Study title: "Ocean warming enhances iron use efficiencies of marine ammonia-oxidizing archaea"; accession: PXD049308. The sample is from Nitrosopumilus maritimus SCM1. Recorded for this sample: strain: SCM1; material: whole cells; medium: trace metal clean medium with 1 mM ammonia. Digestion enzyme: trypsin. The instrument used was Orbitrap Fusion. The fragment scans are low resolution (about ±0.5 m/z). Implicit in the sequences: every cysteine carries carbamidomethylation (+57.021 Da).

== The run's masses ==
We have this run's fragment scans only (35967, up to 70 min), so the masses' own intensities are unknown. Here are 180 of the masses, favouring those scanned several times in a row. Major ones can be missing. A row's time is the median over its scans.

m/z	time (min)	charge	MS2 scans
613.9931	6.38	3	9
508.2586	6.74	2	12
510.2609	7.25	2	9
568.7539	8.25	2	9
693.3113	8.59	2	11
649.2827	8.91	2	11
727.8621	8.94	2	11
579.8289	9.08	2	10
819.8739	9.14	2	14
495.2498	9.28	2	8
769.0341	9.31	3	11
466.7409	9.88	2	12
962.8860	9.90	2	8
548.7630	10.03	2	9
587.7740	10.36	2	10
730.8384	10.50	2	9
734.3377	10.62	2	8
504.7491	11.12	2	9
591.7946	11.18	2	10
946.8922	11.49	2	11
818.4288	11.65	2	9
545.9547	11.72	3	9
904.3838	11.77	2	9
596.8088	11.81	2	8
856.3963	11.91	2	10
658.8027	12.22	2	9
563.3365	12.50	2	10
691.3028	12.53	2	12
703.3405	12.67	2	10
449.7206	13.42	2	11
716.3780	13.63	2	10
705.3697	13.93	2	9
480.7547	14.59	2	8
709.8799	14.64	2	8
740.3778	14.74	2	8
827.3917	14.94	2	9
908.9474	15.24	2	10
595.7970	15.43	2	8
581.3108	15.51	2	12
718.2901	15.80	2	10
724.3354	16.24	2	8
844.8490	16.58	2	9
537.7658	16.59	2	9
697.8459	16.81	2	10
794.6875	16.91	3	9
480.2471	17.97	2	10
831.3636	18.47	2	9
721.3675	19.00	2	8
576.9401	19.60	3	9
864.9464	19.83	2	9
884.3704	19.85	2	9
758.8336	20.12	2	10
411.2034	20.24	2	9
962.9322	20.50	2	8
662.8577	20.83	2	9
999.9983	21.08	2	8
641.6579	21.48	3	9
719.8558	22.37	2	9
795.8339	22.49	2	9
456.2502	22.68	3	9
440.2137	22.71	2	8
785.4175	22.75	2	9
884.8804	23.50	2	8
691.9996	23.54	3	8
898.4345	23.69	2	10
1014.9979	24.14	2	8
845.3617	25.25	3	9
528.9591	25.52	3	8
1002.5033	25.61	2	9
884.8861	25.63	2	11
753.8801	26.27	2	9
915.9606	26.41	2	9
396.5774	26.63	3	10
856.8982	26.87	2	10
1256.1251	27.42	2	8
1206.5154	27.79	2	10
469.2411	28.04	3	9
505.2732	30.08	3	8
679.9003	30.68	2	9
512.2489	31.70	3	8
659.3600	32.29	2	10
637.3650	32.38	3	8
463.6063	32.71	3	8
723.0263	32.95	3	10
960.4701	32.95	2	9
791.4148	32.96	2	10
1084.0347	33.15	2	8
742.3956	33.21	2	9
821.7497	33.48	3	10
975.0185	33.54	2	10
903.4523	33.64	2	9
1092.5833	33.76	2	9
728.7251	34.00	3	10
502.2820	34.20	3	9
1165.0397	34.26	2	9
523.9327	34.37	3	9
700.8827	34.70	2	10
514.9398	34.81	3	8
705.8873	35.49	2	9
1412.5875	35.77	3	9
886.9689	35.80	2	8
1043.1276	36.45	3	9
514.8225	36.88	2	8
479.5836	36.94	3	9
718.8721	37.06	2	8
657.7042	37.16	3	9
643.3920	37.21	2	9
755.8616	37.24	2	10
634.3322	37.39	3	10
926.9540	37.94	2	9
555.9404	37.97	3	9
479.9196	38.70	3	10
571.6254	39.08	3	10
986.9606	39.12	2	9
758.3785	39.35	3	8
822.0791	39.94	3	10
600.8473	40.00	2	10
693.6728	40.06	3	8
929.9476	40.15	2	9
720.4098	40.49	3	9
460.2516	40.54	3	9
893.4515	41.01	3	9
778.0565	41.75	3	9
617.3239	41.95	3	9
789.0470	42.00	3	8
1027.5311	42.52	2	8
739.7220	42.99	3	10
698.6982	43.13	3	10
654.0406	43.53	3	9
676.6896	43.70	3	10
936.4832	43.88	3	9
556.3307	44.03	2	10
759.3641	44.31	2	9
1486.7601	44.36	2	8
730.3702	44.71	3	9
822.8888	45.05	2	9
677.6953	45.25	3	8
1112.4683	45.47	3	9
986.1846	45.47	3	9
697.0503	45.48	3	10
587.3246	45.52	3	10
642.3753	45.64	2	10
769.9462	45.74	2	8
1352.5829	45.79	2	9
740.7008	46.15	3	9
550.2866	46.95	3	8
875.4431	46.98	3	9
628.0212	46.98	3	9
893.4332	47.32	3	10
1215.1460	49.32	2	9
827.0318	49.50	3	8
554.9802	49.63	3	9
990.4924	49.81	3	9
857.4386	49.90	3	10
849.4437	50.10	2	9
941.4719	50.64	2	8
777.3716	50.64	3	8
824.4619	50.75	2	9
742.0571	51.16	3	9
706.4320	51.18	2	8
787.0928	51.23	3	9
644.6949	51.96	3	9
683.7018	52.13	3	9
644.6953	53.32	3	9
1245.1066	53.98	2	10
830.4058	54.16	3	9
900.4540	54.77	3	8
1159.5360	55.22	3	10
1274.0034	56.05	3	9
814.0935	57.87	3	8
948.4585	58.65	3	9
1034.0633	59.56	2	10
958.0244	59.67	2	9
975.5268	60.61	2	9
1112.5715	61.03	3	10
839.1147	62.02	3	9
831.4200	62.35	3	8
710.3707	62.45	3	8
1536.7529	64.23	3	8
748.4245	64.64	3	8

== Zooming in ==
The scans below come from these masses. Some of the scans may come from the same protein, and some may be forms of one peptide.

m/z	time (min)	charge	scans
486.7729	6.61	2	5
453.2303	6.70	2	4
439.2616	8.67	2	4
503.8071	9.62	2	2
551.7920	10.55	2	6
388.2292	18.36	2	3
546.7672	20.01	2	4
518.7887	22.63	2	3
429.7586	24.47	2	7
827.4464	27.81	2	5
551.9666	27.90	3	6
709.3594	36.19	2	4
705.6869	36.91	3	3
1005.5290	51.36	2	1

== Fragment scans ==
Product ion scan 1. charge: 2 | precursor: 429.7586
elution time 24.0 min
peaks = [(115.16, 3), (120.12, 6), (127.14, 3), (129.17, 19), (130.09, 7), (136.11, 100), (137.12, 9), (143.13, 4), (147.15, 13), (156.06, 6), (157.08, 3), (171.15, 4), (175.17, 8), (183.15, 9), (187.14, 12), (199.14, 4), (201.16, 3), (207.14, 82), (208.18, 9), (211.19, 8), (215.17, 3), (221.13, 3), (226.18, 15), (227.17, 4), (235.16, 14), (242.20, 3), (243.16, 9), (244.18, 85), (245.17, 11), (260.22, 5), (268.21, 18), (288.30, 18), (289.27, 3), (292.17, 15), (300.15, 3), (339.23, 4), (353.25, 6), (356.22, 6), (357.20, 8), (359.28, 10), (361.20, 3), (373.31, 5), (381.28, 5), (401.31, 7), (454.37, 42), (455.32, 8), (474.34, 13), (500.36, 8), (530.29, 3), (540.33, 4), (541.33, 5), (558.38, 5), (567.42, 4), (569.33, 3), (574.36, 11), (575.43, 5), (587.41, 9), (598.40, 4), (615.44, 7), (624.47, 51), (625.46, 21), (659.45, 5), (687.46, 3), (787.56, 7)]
Annotated peaks:
- y1-H2O, 129.17
- Y immonium, 136.11
- y1, 147.15
- a2, 207.14
- y2-H2O, 226.18
- b2, 235.16
- y2, 244.18
- b3, 292.17
- y3-H2O, 339.23
- y3, 357.20
- y4, 454.37
- y4 iso1, 455.32
- a5, 474.34
- y5, 567.42
- a6, 587.41
- b6, 615.44
- y6, 624.47
- y6 iso1, 625.46
- y7, 787.56
Likeliest peptide: AYGLPLPK, probability 0.99

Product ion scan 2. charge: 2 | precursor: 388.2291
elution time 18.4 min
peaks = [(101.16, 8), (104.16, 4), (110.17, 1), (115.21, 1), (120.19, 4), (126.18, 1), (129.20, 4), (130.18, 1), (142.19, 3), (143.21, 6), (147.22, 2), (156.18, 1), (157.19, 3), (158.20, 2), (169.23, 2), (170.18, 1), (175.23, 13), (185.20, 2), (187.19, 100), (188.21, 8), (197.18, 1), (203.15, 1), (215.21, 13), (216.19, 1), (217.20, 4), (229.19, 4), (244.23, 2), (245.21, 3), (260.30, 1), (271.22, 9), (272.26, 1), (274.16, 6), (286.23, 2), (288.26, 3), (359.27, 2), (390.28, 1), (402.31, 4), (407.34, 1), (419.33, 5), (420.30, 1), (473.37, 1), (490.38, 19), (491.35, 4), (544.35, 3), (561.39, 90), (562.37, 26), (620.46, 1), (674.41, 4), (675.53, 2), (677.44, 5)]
Annotated peaks:
- M immonium, 104.16
- y1-H2O, 157.19
- y1, 175.23
- a2, 187.19
- b2, 215.21
- y2-NH3, 271.22
- y2, 288.26
- y3-NH3, 402.31
- y3, 419.33
- y3 iso1, 420.30
- y4, 490.38
- y4 iso1, 491.35
- y5-NH3, 544.35
- y5, 561.39
- y5 iso1, 562.37
- y6, 674.41
- y6 iso1, 675.53
Likeliest peptide: TLAAMIR, probability 0.99

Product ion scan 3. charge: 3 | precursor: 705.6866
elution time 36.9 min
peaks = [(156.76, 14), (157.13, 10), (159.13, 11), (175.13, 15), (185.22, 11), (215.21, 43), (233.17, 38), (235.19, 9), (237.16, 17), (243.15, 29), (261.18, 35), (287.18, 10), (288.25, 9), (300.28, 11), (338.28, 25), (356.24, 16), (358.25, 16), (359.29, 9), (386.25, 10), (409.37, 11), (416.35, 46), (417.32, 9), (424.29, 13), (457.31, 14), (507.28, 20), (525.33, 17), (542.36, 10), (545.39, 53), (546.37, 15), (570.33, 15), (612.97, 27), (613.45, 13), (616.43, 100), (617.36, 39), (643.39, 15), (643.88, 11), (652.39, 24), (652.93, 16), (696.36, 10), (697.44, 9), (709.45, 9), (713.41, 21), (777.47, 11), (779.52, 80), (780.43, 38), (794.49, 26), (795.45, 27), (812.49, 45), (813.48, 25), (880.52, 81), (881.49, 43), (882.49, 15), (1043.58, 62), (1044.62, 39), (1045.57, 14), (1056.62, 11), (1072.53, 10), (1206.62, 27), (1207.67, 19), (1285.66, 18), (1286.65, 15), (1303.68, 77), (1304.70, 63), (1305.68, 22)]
Annotated peaks:
- y1-H2O, 157.13
- y1, 175.13
- a2, 215.21
- b2, 243.15
- y2, 288.25
- b3-H2O, 338.28
- b3, 356.24
- y3, 359.29
- b4-H2O, 409.37
- y4, 416.35
- y4 iso1, 417.32
- b5, 542.36
- y5, 545.39
- y5 iso1, 546.37
- y6, 616.43
- y6 iso1, 617.36
- y11-H2O^2+, 643.39
- y11^2+, 652.39
- b7-NH3, 696.36
- b7, 713.41
- y7, 779.52
- y7 iso1, 780.43
- b8-H2O, 794.49
- b8-NH3, 795.45
- b8, 812.49
- b8 iso1, 813.48
- y8, 880.52
- y8 iso1, 881.49
- y9, 1043.58
- y9 iso1, 1044.62
- b10, 1072.53
- y10, 1206.62
- y10 iso1, 1207.67
- y11-H2O, 1285.66
- y11-H2O iso1, 1286.65
- y11, 1303.68
- y11 iso1, 1304.70
Likeliest peptide: EILADGNVPYYTYAEGAIR, probability 0.99

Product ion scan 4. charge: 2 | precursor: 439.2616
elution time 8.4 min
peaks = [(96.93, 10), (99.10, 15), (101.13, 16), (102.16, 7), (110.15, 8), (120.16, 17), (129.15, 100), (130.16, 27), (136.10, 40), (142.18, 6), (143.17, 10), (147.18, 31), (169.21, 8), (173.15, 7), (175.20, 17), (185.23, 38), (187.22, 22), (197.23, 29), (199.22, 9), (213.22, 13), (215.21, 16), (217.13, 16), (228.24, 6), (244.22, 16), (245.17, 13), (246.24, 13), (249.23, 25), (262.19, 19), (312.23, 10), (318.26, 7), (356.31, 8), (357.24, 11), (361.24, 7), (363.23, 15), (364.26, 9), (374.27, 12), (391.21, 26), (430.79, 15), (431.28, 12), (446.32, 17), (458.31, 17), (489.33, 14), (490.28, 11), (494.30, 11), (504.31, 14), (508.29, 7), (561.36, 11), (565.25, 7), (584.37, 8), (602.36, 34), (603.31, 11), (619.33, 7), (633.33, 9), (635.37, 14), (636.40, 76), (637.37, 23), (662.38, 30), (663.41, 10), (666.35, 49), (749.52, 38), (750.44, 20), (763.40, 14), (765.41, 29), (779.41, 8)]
Annotated peaks:
- a1, 101.13
- F immonium, 120.16
- y1-H2O, 129.15
- y1, 147.18
- y2-H2O, 228.24
- y3-H2O, 356.31
- a3, 361.24
- y3, 374.27
- y4, 489.33
- b4, 504.31
- y5-NH3, 619.33
- y5, 636.40
- y5 iso1, 637.37
- y6, 749.52
- y6 iso1, 750.44
Likeliest peptide: KIFDQVK, probability 0.99

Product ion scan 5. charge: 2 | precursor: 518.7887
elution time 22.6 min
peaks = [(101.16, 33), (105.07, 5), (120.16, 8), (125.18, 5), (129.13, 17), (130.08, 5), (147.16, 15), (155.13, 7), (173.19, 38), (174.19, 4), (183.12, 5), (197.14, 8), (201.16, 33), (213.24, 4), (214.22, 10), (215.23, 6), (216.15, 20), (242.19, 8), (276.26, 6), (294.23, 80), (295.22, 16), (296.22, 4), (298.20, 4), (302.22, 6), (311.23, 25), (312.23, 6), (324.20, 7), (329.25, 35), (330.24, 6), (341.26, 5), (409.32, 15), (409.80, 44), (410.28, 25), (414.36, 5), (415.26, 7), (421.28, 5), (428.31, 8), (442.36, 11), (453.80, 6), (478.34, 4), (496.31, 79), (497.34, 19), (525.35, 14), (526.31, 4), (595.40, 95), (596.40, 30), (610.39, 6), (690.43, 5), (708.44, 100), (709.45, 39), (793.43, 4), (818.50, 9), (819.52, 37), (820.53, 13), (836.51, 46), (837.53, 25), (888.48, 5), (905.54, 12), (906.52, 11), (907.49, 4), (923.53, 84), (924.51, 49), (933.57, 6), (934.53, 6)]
Annotated peaks:
- F immonium, 120.16
- y1-H2O, 129.13
- y1, 147.16
- a2, 173.19
- b2-H2O, 183.12
- b2, 201.16
- y2-H2O, 276.26
- y2, 294.23
- y5^2+, 298.20
- b3-H2O, 311.23
- b3, 329.25
- y3, 409.32
- a4, 414.36
- b4, 442.36
- y4-H2O, 478.34
- y4, 496.31
- y4 iso1, 497.34
- y5, 595.40
- y5 iso1, 596.40
- b6-H2O, 610.39
- y6-H2O, 690.43
- y6, 708.44
- y6 iso1, 709.45
- y7-H2O, 818.50
- y7-NH3, 819.52
- y7-NH3 iso1, 820.53
- y7, 836.51
- y7 iso1, 837.53
- y8-H2O, 905.54
- y8, 923.53
- y8 iso1, 924.51
Likeliest peptide: LSQLVSDFK, probability 0.99

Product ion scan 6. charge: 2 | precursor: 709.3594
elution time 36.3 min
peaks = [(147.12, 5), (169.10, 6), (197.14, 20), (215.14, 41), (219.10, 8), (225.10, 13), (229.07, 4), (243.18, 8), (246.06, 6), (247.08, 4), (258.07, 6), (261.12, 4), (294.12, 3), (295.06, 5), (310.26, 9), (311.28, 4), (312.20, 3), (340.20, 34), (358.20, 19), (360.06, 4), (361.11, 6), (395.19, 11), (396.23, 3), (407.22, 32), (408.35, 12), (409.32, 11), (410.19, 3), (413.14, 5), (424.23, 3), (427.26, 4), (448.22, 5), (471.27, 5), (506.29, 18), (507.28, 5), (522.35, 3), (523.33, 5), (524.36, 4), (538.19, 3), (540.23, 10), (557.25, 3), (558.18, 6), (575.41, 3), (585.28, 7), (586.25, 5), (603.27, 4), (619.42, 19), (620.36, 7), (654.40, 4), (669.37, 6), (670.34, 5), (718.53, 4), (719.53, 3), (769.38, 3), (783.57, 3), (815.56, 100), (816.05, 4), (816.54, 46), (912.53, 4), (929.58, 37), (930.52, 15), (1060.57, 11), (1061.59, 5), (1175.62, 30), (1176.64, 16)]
Annotated peaks:
- y1, 147.12
- a2, 215.14
- b2-H2O, 225.10
- b2, 243.18
- b3-H2O, 340.20
- b3, 358.20
- y3, 407.22
- y3 iso1, 408.35
- b4-H2O, 471.27
- y4, 506.29
- y4 iso1, 507.28
- a5, 575.41
- b5-H2O, 585.28
- b5, 603.27
- y5, 619.42
- y5 iso1, 620.36
- y6, 718.53
- y7, 815.56
- y8, 929.58
- y8 iso1, 930.52
- y9, 1060.57
- y9 iso1, 1061.59
- y10, 1175.62
- y10 iso1, 1176.64
Likeliest peptide: ELDMNPVLVMEK, probability 0.99

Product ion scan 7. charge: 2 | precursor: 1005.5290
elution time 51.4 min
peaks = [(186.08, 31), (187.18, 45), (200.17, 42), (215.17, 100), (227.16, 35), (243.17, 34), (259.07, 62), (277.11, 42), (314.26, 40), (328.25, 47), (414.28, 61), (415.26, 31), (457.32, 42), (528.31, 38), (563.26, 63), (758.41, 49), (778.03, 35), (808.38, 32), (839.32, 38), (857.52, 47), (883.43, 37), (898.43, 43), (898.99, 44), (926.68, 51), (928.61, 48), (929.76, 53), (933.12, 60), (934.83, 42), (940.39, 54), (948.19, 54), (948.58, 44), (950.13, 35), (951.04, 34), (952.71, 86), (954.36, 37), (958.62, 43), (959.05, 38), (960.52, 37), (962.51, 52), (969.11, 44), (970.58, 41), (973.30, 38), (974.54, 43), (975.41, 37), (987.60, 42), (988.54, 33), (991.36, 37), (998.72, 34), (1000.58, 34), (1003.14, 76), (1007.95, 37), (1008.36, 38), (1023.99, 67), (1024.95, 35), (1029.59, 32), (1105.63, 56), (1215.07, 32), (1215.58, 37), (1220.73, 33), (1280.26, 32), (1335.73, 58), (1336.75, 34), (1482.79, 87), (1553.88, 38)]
Annotated peaks:
- a2, 187.18
- b2, 215.17
- b3, 328.25
- y4, 414.28
- b4, 457.32
- b5, 528.31
- y7, 758.41
- y8, 857.52
- y16^2+, 898.43
- y9, 958.62
- y10, 1105.63
- y11, 1220.73
- y12, 1335.73
- y12 iso1, 1336.75
- y13, 1482.79
- y14, 1553.88
Likeliest peptide: TLLEAFDDFTVSEKPIGK, probability 0.90

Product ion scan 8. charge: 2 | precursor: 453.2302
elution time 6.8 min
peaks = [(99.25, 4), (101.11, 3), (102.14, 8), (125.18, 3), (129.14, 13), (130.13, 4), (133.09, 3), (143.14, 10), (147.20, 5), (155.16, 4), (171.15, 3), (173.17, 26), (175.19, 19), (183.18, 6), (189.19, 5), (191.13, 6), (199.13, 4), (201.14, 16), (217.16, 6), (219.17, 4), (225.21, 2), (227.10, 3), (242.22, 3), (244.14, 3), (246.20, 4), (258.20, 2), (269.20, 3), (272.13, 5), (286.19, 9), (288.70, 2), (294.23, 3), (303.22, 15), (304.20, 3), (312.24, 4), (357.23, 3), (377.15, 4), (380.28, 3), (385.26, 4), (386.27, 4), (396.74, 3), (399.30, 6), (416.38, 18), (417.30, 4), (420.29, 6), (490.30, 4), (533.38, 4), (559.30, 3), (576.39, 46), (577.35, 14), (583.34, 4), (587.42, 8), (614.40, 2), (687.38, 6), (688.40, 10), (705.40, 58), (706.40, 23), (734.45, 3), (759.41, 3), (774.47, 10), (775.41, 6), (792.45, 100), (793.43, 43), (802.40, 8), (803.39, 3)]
Annotated peaks:
- a2, 173.17
- y1, 175.19
- b2-H2O, 183.18
- b2, 201.14
- y2-NH3, 286.19
- y2, 303.22
- b3-H2O, 312.24
- y3-NH3, 399.30
- y3, 416.38
- y3 iso1, 417.30
- b4, 490.30
- y4-NH3, 559.30
- y4, 576.39
- y4 iso1, 577.35
- y5-H2O, 687.38
- y5-NH3, 688.40
- y5, 705.40
- y5 iso1, 706.40
- y6-H2O, 774.47
- y6, 792.45
- y6 iso1, 793.43
Likeliest peptide: LSECIQR, probability 0.99

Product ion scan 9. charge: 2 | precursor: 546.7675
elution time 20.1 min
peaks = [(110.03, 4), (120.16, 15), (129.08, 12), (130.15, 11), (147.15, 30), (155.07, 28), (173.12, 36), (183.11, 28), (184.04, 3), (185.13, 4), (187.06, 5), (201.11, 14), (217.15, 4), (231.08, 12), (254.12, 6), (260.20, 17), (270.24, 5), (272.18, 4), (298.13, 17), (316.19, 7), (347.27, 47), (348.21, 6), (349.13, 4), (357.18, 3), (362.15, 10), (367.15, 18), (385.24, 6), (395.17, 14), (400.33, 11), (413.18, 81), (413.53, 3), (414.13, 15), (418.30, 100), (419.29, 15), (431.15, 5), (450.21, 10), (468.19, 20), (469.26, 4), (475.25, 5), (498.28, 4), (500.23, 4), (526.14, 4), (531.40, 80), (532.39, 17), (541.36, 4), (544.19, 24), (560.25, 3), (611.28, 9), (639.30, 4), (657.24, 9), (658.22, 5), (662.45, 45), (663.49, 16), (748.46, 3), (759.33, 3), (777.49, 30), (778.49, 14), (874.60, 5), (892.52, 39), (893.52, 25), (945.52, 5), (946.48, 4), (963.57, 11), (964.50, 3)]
Annotated peaks:
- y1-H2O, 129.08
- y1, 147.15
- a2, 173.12
- b2-H2O, 183.11
- b2, 201.11
- y2, 260.20
- b3-H2O, 298.13
- b3, 316.19
- y3, 347.27
- y4-H2O, 400.33
- b4-H2O, 413.18
- y4, 418.30
- y4 iso1, 419.29
- b4, 431.15
- y5, 531.40
- y5 iso1, 532.39
- b5-H2O, 544.19
- b6-H2O, 657.24
- b6-H2O iso1, 658.22
- y6, 662.45
- y6 iso1, 663.49
- y7, 777.49
- y7 iso1, 778.49
- y8-H2O, 874.60
- y8, 892.52
- y8 iso1, 893.52
- y9-H2O, 945.52
- y9, 963.57
- y9 iso1, 964.50
Likeliest peptide: EADDMIASIK, probability 0.99

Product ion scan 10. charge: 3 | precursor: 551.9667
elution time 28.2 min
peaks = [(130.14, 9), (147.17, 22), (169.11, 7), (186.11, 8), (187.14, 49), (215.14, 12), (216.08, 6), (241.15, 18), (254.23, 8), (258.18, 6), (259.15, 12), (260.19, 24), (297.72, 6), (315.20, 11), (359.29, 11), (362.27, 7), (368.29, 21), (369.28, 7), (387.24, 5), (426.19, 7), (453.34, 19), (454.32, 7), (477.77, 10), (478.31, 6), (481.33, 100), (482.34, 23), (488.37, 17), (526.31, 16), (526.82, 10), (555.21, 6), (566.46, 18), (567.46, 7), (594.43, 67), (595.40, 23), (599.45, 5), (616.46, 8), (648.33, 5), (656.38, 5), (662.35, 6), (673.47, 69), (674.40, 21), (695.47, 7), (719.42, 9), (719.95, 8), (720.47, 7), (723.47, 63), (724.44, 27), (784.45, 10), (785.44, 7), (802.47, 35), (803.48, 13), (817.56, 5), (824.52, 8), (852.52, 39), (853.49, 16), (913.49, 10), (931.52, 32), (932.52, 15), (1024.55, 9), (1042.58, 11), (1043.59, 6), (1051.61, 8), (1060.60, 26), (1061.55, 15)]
Annotated peaks:
- y1-NH3, 130.14
- y1, 147.17
- b4^2+, 241.15
- b2, 254.23
- y2, 260.19
- b5^2+, 297.72
- y3, 359.29
- b6^2+, 362.27
- b3, 368.29
- b3 iso1, 369.28
- a4, 453.34
- b4, 481.33
- b4 iso1, 482.34
- y4, 488.37
- a5, 566.46
- b5, 594.43
- b5 iso1, 595.40
- y5-NH3, 599.45
- y5, 616.46
- b11^2+, 648.33
- y6-NH3, 656.38
- y6, 673.47
- y6 iso1, 674.40
- a6, 695.47
- b6, 723.47
- b6 iso1, 724.44
- y7-H2O, 784.45
- y7, 802.47
- y7 iso1, 803.48
- b7, 852.52
- b7 iso1, 853.49
- y8-H2O, 913.49
- y8, 931.52
- y8 iso1, 932.52
- y9-H2O, 1042.58
- y9, 1060.60
- y9 iso1, 1061.55
Likeliest peptide: RPNLLEEEGQEVLK, probability 0.99

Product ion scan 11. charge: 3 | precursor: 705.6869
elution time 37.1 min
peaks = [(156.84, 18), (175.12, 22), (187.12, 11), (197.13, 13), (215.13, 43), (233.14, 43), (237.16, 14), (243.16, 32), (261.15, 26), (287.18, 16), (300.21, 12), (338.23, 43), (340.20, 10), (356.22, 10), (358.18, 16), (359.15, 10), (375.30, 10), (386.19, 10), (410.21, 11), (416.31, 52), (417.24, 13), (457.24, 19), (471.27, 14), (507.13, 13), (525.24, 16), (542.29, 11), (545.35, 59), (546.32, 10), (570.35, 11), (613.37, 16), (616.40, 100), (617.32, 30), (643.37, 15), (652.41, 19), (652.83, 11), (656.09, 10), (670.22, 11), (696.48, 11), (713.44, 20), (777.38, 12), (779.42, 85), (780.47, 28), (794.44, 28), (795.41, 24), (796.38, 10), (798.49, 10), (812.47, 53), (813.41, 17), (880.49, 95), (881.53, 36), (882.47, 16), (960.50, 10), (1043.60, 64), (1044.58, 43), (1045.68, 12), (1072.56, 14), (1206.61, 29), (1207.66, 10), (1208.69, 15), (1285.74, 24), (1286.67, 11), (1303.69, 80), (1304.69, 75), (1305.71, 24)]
The same precursor as scan 3 and at about the same time. Shared peaks include scan 3's y5, y6, y7, y8, y9, y10, y11 and y11^2+.
Annotated peaks:
- y1, 175.12
- a2, 215.13
- b2, 243.16
- b3-H2O, 338.23
- b3, 356.22
- y4, 416.31
- y4 iso1, 417.24
- b5, 542.29
- y5, 545.35
- y5 iso1, 546.32
- y6, 616.40
- y6 iso1, 617.32
- y11-H2O^2+, 643.37
- y11^2+, 652.41
- b7, 713.44
- y7, 779.42
- y7 iso1, 780.47
- b8-H2O, 794.44
- b8, 812.47
- b8 iso1, 813.41
- y8, 880.49
- y8 iso1, 881.53
- y9, 1043.60
- y9 iso1, 1044.58
- b10, 1072.56
- y10, 1206.61
- y10 iso1, 1207.66
- y11, 1303.69
- y11 iso1, 1304.69
Likeliest peptide: EILADGNVPYYTYAEGAIR, probability 0.99

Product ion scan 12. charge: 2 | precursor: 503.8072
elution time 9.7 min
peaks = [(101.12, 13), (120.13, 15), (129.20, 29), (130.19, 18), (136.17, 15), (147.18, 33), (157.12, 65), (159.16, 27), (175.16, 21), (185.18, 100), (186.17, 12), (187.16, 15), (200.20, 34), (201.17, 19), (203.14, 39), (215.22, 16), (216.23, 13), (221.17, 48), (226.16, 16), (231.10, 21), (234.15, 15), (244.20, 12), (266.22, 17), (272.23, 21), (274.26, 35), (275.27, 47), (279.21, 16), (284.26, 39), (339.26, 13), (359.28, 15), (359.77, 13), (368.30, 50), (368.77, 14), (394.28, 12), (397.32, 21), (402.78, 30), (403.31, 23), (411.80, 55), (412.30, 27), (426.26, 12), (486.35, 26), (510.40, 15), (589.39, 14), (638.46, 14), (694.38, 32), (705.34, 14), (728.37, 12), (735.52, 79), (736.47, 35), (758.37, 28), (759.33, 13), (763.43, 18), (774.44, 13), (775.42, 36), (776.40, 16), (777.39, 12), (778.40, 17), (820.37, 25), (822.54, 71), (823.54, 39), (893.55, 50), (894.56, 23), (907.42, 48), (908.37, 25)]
Annotated peaks:
- y1-H2O, 129.20
- y1, 147.18
- a2, 157.12
- b2, 185.18
- a3, 244.20
- y2-H2O, 266.22
- b3, 272.23
- y2, 284.26
- y6^2+, 368.30
- y3, 397.32
- y7^2+, 411.80
- y4, 510.40
- y5, 638.46
- y6, 735.52
- y6 iso1, 736.47
- y7, 822.54
- y7 iso1, 823.54
- y8, 893.55
- y8 iso1, 894.56
Likeliest peptide: IASPQIIHK, probability 0.99

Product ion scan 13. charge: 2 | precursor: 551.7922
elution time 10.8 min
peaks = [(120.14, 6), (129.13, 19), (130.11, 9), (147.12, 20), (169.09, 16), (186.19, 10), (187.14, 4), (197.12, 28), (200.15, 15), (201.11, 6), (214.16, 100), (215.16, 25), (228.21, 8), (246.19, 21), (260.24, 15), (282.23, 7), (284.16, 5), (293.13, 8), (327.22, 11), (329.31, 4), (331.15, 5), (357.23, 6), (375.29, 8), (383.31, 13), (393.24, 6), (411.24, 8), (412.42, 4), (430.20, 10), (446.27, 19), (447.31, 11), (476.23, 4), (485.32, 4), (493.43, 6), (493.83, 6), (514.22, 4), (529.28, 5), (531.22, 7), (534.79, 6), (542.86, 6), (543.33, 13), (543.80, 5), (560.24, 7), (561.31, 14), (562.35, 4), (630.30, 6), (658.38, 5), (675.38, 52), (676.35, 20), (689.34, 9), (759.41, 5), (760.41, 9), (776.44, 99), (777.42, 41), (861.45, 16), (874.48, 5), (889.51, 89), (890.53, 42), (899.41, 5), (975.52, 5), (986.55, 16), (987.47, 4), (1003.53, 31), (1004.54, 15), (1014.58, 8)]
Annotated peaks:
- y1-H2O, 129.13
- y1, 147.12
- a2, 186.19
- b2-NH3, 197.12
- b2, 214.16
- y2-H2O, 228.21
- y2, 246.19
- b3, 327.22
- y3-H2O, 357.23
- y3, 375.29
- b4-NH3, 411.24
- y4, 446.27
- parent-H2O^2+, 542.86
- y5, 561.31
- y5 iso1, 562.35
- y6-NH3, 658.38
- y6, 675.38
- y6 iso1, 676.35
- y7-NH3, 759.41
- y7, 776.44
- y7 iso1, 777.42
- y8, 889.51
- y8 iso1, 890.53
- y9-NH3, 986.55
- y9-NH3 iso1, 987.47
- y9, 1003.53
- y9 iso1, 1004.54
Likeliest peptide: VNLTNDAEVK, probability 0.99

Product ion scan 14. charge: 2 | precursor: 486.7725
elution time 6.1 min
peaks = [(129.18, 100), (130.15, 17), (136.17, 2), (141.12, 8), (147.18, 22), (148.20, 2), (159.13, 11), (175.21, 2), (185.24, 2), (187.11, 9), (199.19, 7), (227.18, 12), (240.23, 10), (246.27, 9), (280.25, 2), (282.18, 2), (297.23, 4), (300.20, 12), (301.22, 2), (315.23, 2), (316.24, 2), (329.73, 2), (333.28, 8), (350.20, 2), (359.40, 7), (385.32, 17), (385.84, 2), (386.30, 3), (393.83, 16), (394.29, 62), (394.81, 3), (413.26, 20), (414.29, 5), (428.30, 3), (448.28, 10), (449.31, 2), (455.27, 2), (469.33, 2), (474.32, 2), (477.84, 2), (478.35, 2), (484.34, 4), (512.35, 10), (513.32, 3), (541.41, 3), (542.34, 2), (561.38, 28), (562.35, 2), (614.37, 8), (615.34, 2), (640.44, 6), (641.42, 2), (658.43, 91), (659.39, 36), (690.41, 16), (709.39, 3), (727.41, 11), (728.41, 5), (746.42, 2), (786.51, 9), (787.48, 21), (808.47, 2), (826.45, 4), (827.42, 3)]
Annotated peaks:
- y1-H2O, 129.18
- y1, 147.18
- a2, 159.13
- b2, 187.11
- y2, 246.27
- b3-H2O, 297.23
- b3, 315.23
- y3, 359.40
- y7^2+, 393.83
- y5, 561.38
- y5 iso1, 562.35
- b6, 614.37
- b6 iso1, 615.34
- y6-H2O, 640.44
- y6, 658.43
- y6 iso1, 659.39
- b7-H2O, 709.39
- b7, 727.41
- b7 iso1, 728.41
- y7, 786.51
- b8-H2O, 808.47
- b8, 826.45
- b8 iso1, 827.42
Likeliest peptide: GEKPSDIVK, probability 0.99

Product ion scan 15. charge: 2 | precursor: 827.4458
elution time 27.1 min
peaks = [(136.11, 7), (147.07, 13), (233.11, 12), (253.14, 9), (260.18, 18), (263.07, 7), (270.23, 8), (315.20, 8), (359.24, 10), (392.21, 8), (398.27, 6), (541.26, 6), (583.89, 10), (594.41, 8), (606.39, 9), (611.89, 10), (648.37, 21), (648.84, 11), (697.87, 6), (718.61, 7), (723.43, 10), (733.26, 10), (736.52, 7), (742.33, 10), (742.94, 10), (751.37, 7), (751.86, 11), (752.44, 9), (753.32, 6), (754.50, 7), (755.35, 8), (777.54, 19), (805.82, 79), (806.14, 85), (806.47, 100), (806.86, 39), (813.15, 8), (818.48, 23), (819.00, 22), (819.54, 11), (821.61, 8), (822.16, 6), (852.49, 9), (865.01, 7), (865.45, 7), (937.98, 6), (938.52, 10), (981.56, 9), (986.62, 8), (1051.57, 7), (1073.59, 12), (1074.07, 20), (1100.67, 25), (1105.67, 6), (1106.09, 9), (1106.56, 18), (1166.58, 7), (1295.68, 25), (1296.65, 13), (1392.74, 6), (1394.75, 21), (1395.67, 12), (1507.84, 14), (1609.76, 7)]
Same neutral mass as scan 10, at another charge. Shared peaks include scan 10's b5, b6, b7, b11^2+, y1, y2 and y3.
Annotated peaks:
- y1, 147.07
- y2, 260.18
- y3, 359.24
- b10^2+, 583.89
- b5, 594.41
- b11^2+, 648.37
- b12^2+, 697.87
- b6, 723.43
- b13^2+, 754.50
- parent-H2O^2+, 818.48
- b7, 852.49
- b8, 981.56
- b10, 1166.58
- b11, 1295.68
- b11 iso1, 1296.65
- b12, 1394.75
- b12 iso1, 1395.67
- b13, 1507.84
Likeliest peptide: RPNLLEEEGQEVLK, probability 0.99

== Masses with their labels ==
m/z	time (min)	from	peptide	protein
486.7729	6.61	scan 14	GEKPSDIVK	Nmar_0206
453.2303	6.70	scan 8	LSECIQR	Nmar_0206
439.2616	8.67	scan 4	KIFDQVK	Nmar_0206
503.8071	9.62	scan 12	IASPQIIHK	Nmar_0206
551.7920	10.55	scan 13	VNLTNDAEVK	Nmar_0206
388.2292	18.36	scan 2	TLAAMIR	Nmar_0206
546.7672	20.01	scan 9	EADDMIASIK	Nmar_0206
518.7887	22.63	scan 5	LSQLVSDFK	Nmar_0206
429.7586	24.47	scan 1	AYGLPLPK	Nmar_0206
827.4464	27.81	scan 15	RPNLLEEEGQEVLK	Nmar_0206
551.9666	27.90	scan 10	RPNLLEEEGQEVLK	Nmar_0206
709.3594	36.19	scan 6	ELDMNPVLVMEK	Nmar_0206
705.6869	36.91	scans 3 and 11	EILADGNVPYYTYAEGAIR	Nmar_0206
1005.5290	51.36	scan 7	TLLEAFDDFTVSEKPIGK	-

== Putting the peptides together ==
- Scans 1, 2, 3, 4, 5, 6, 8, 9, 10, 11, 12, 13, 14 and 15: 12 peptides of 4-hydroxybutyrate--CoA ligase [ADP-forming] (Nmar_0206, A9A1Y1). These scans cover residues 423-448, 472-478, 482-503, 528-536, 544-553, 627-636, 646-670 and 674-685 of its 698 residues.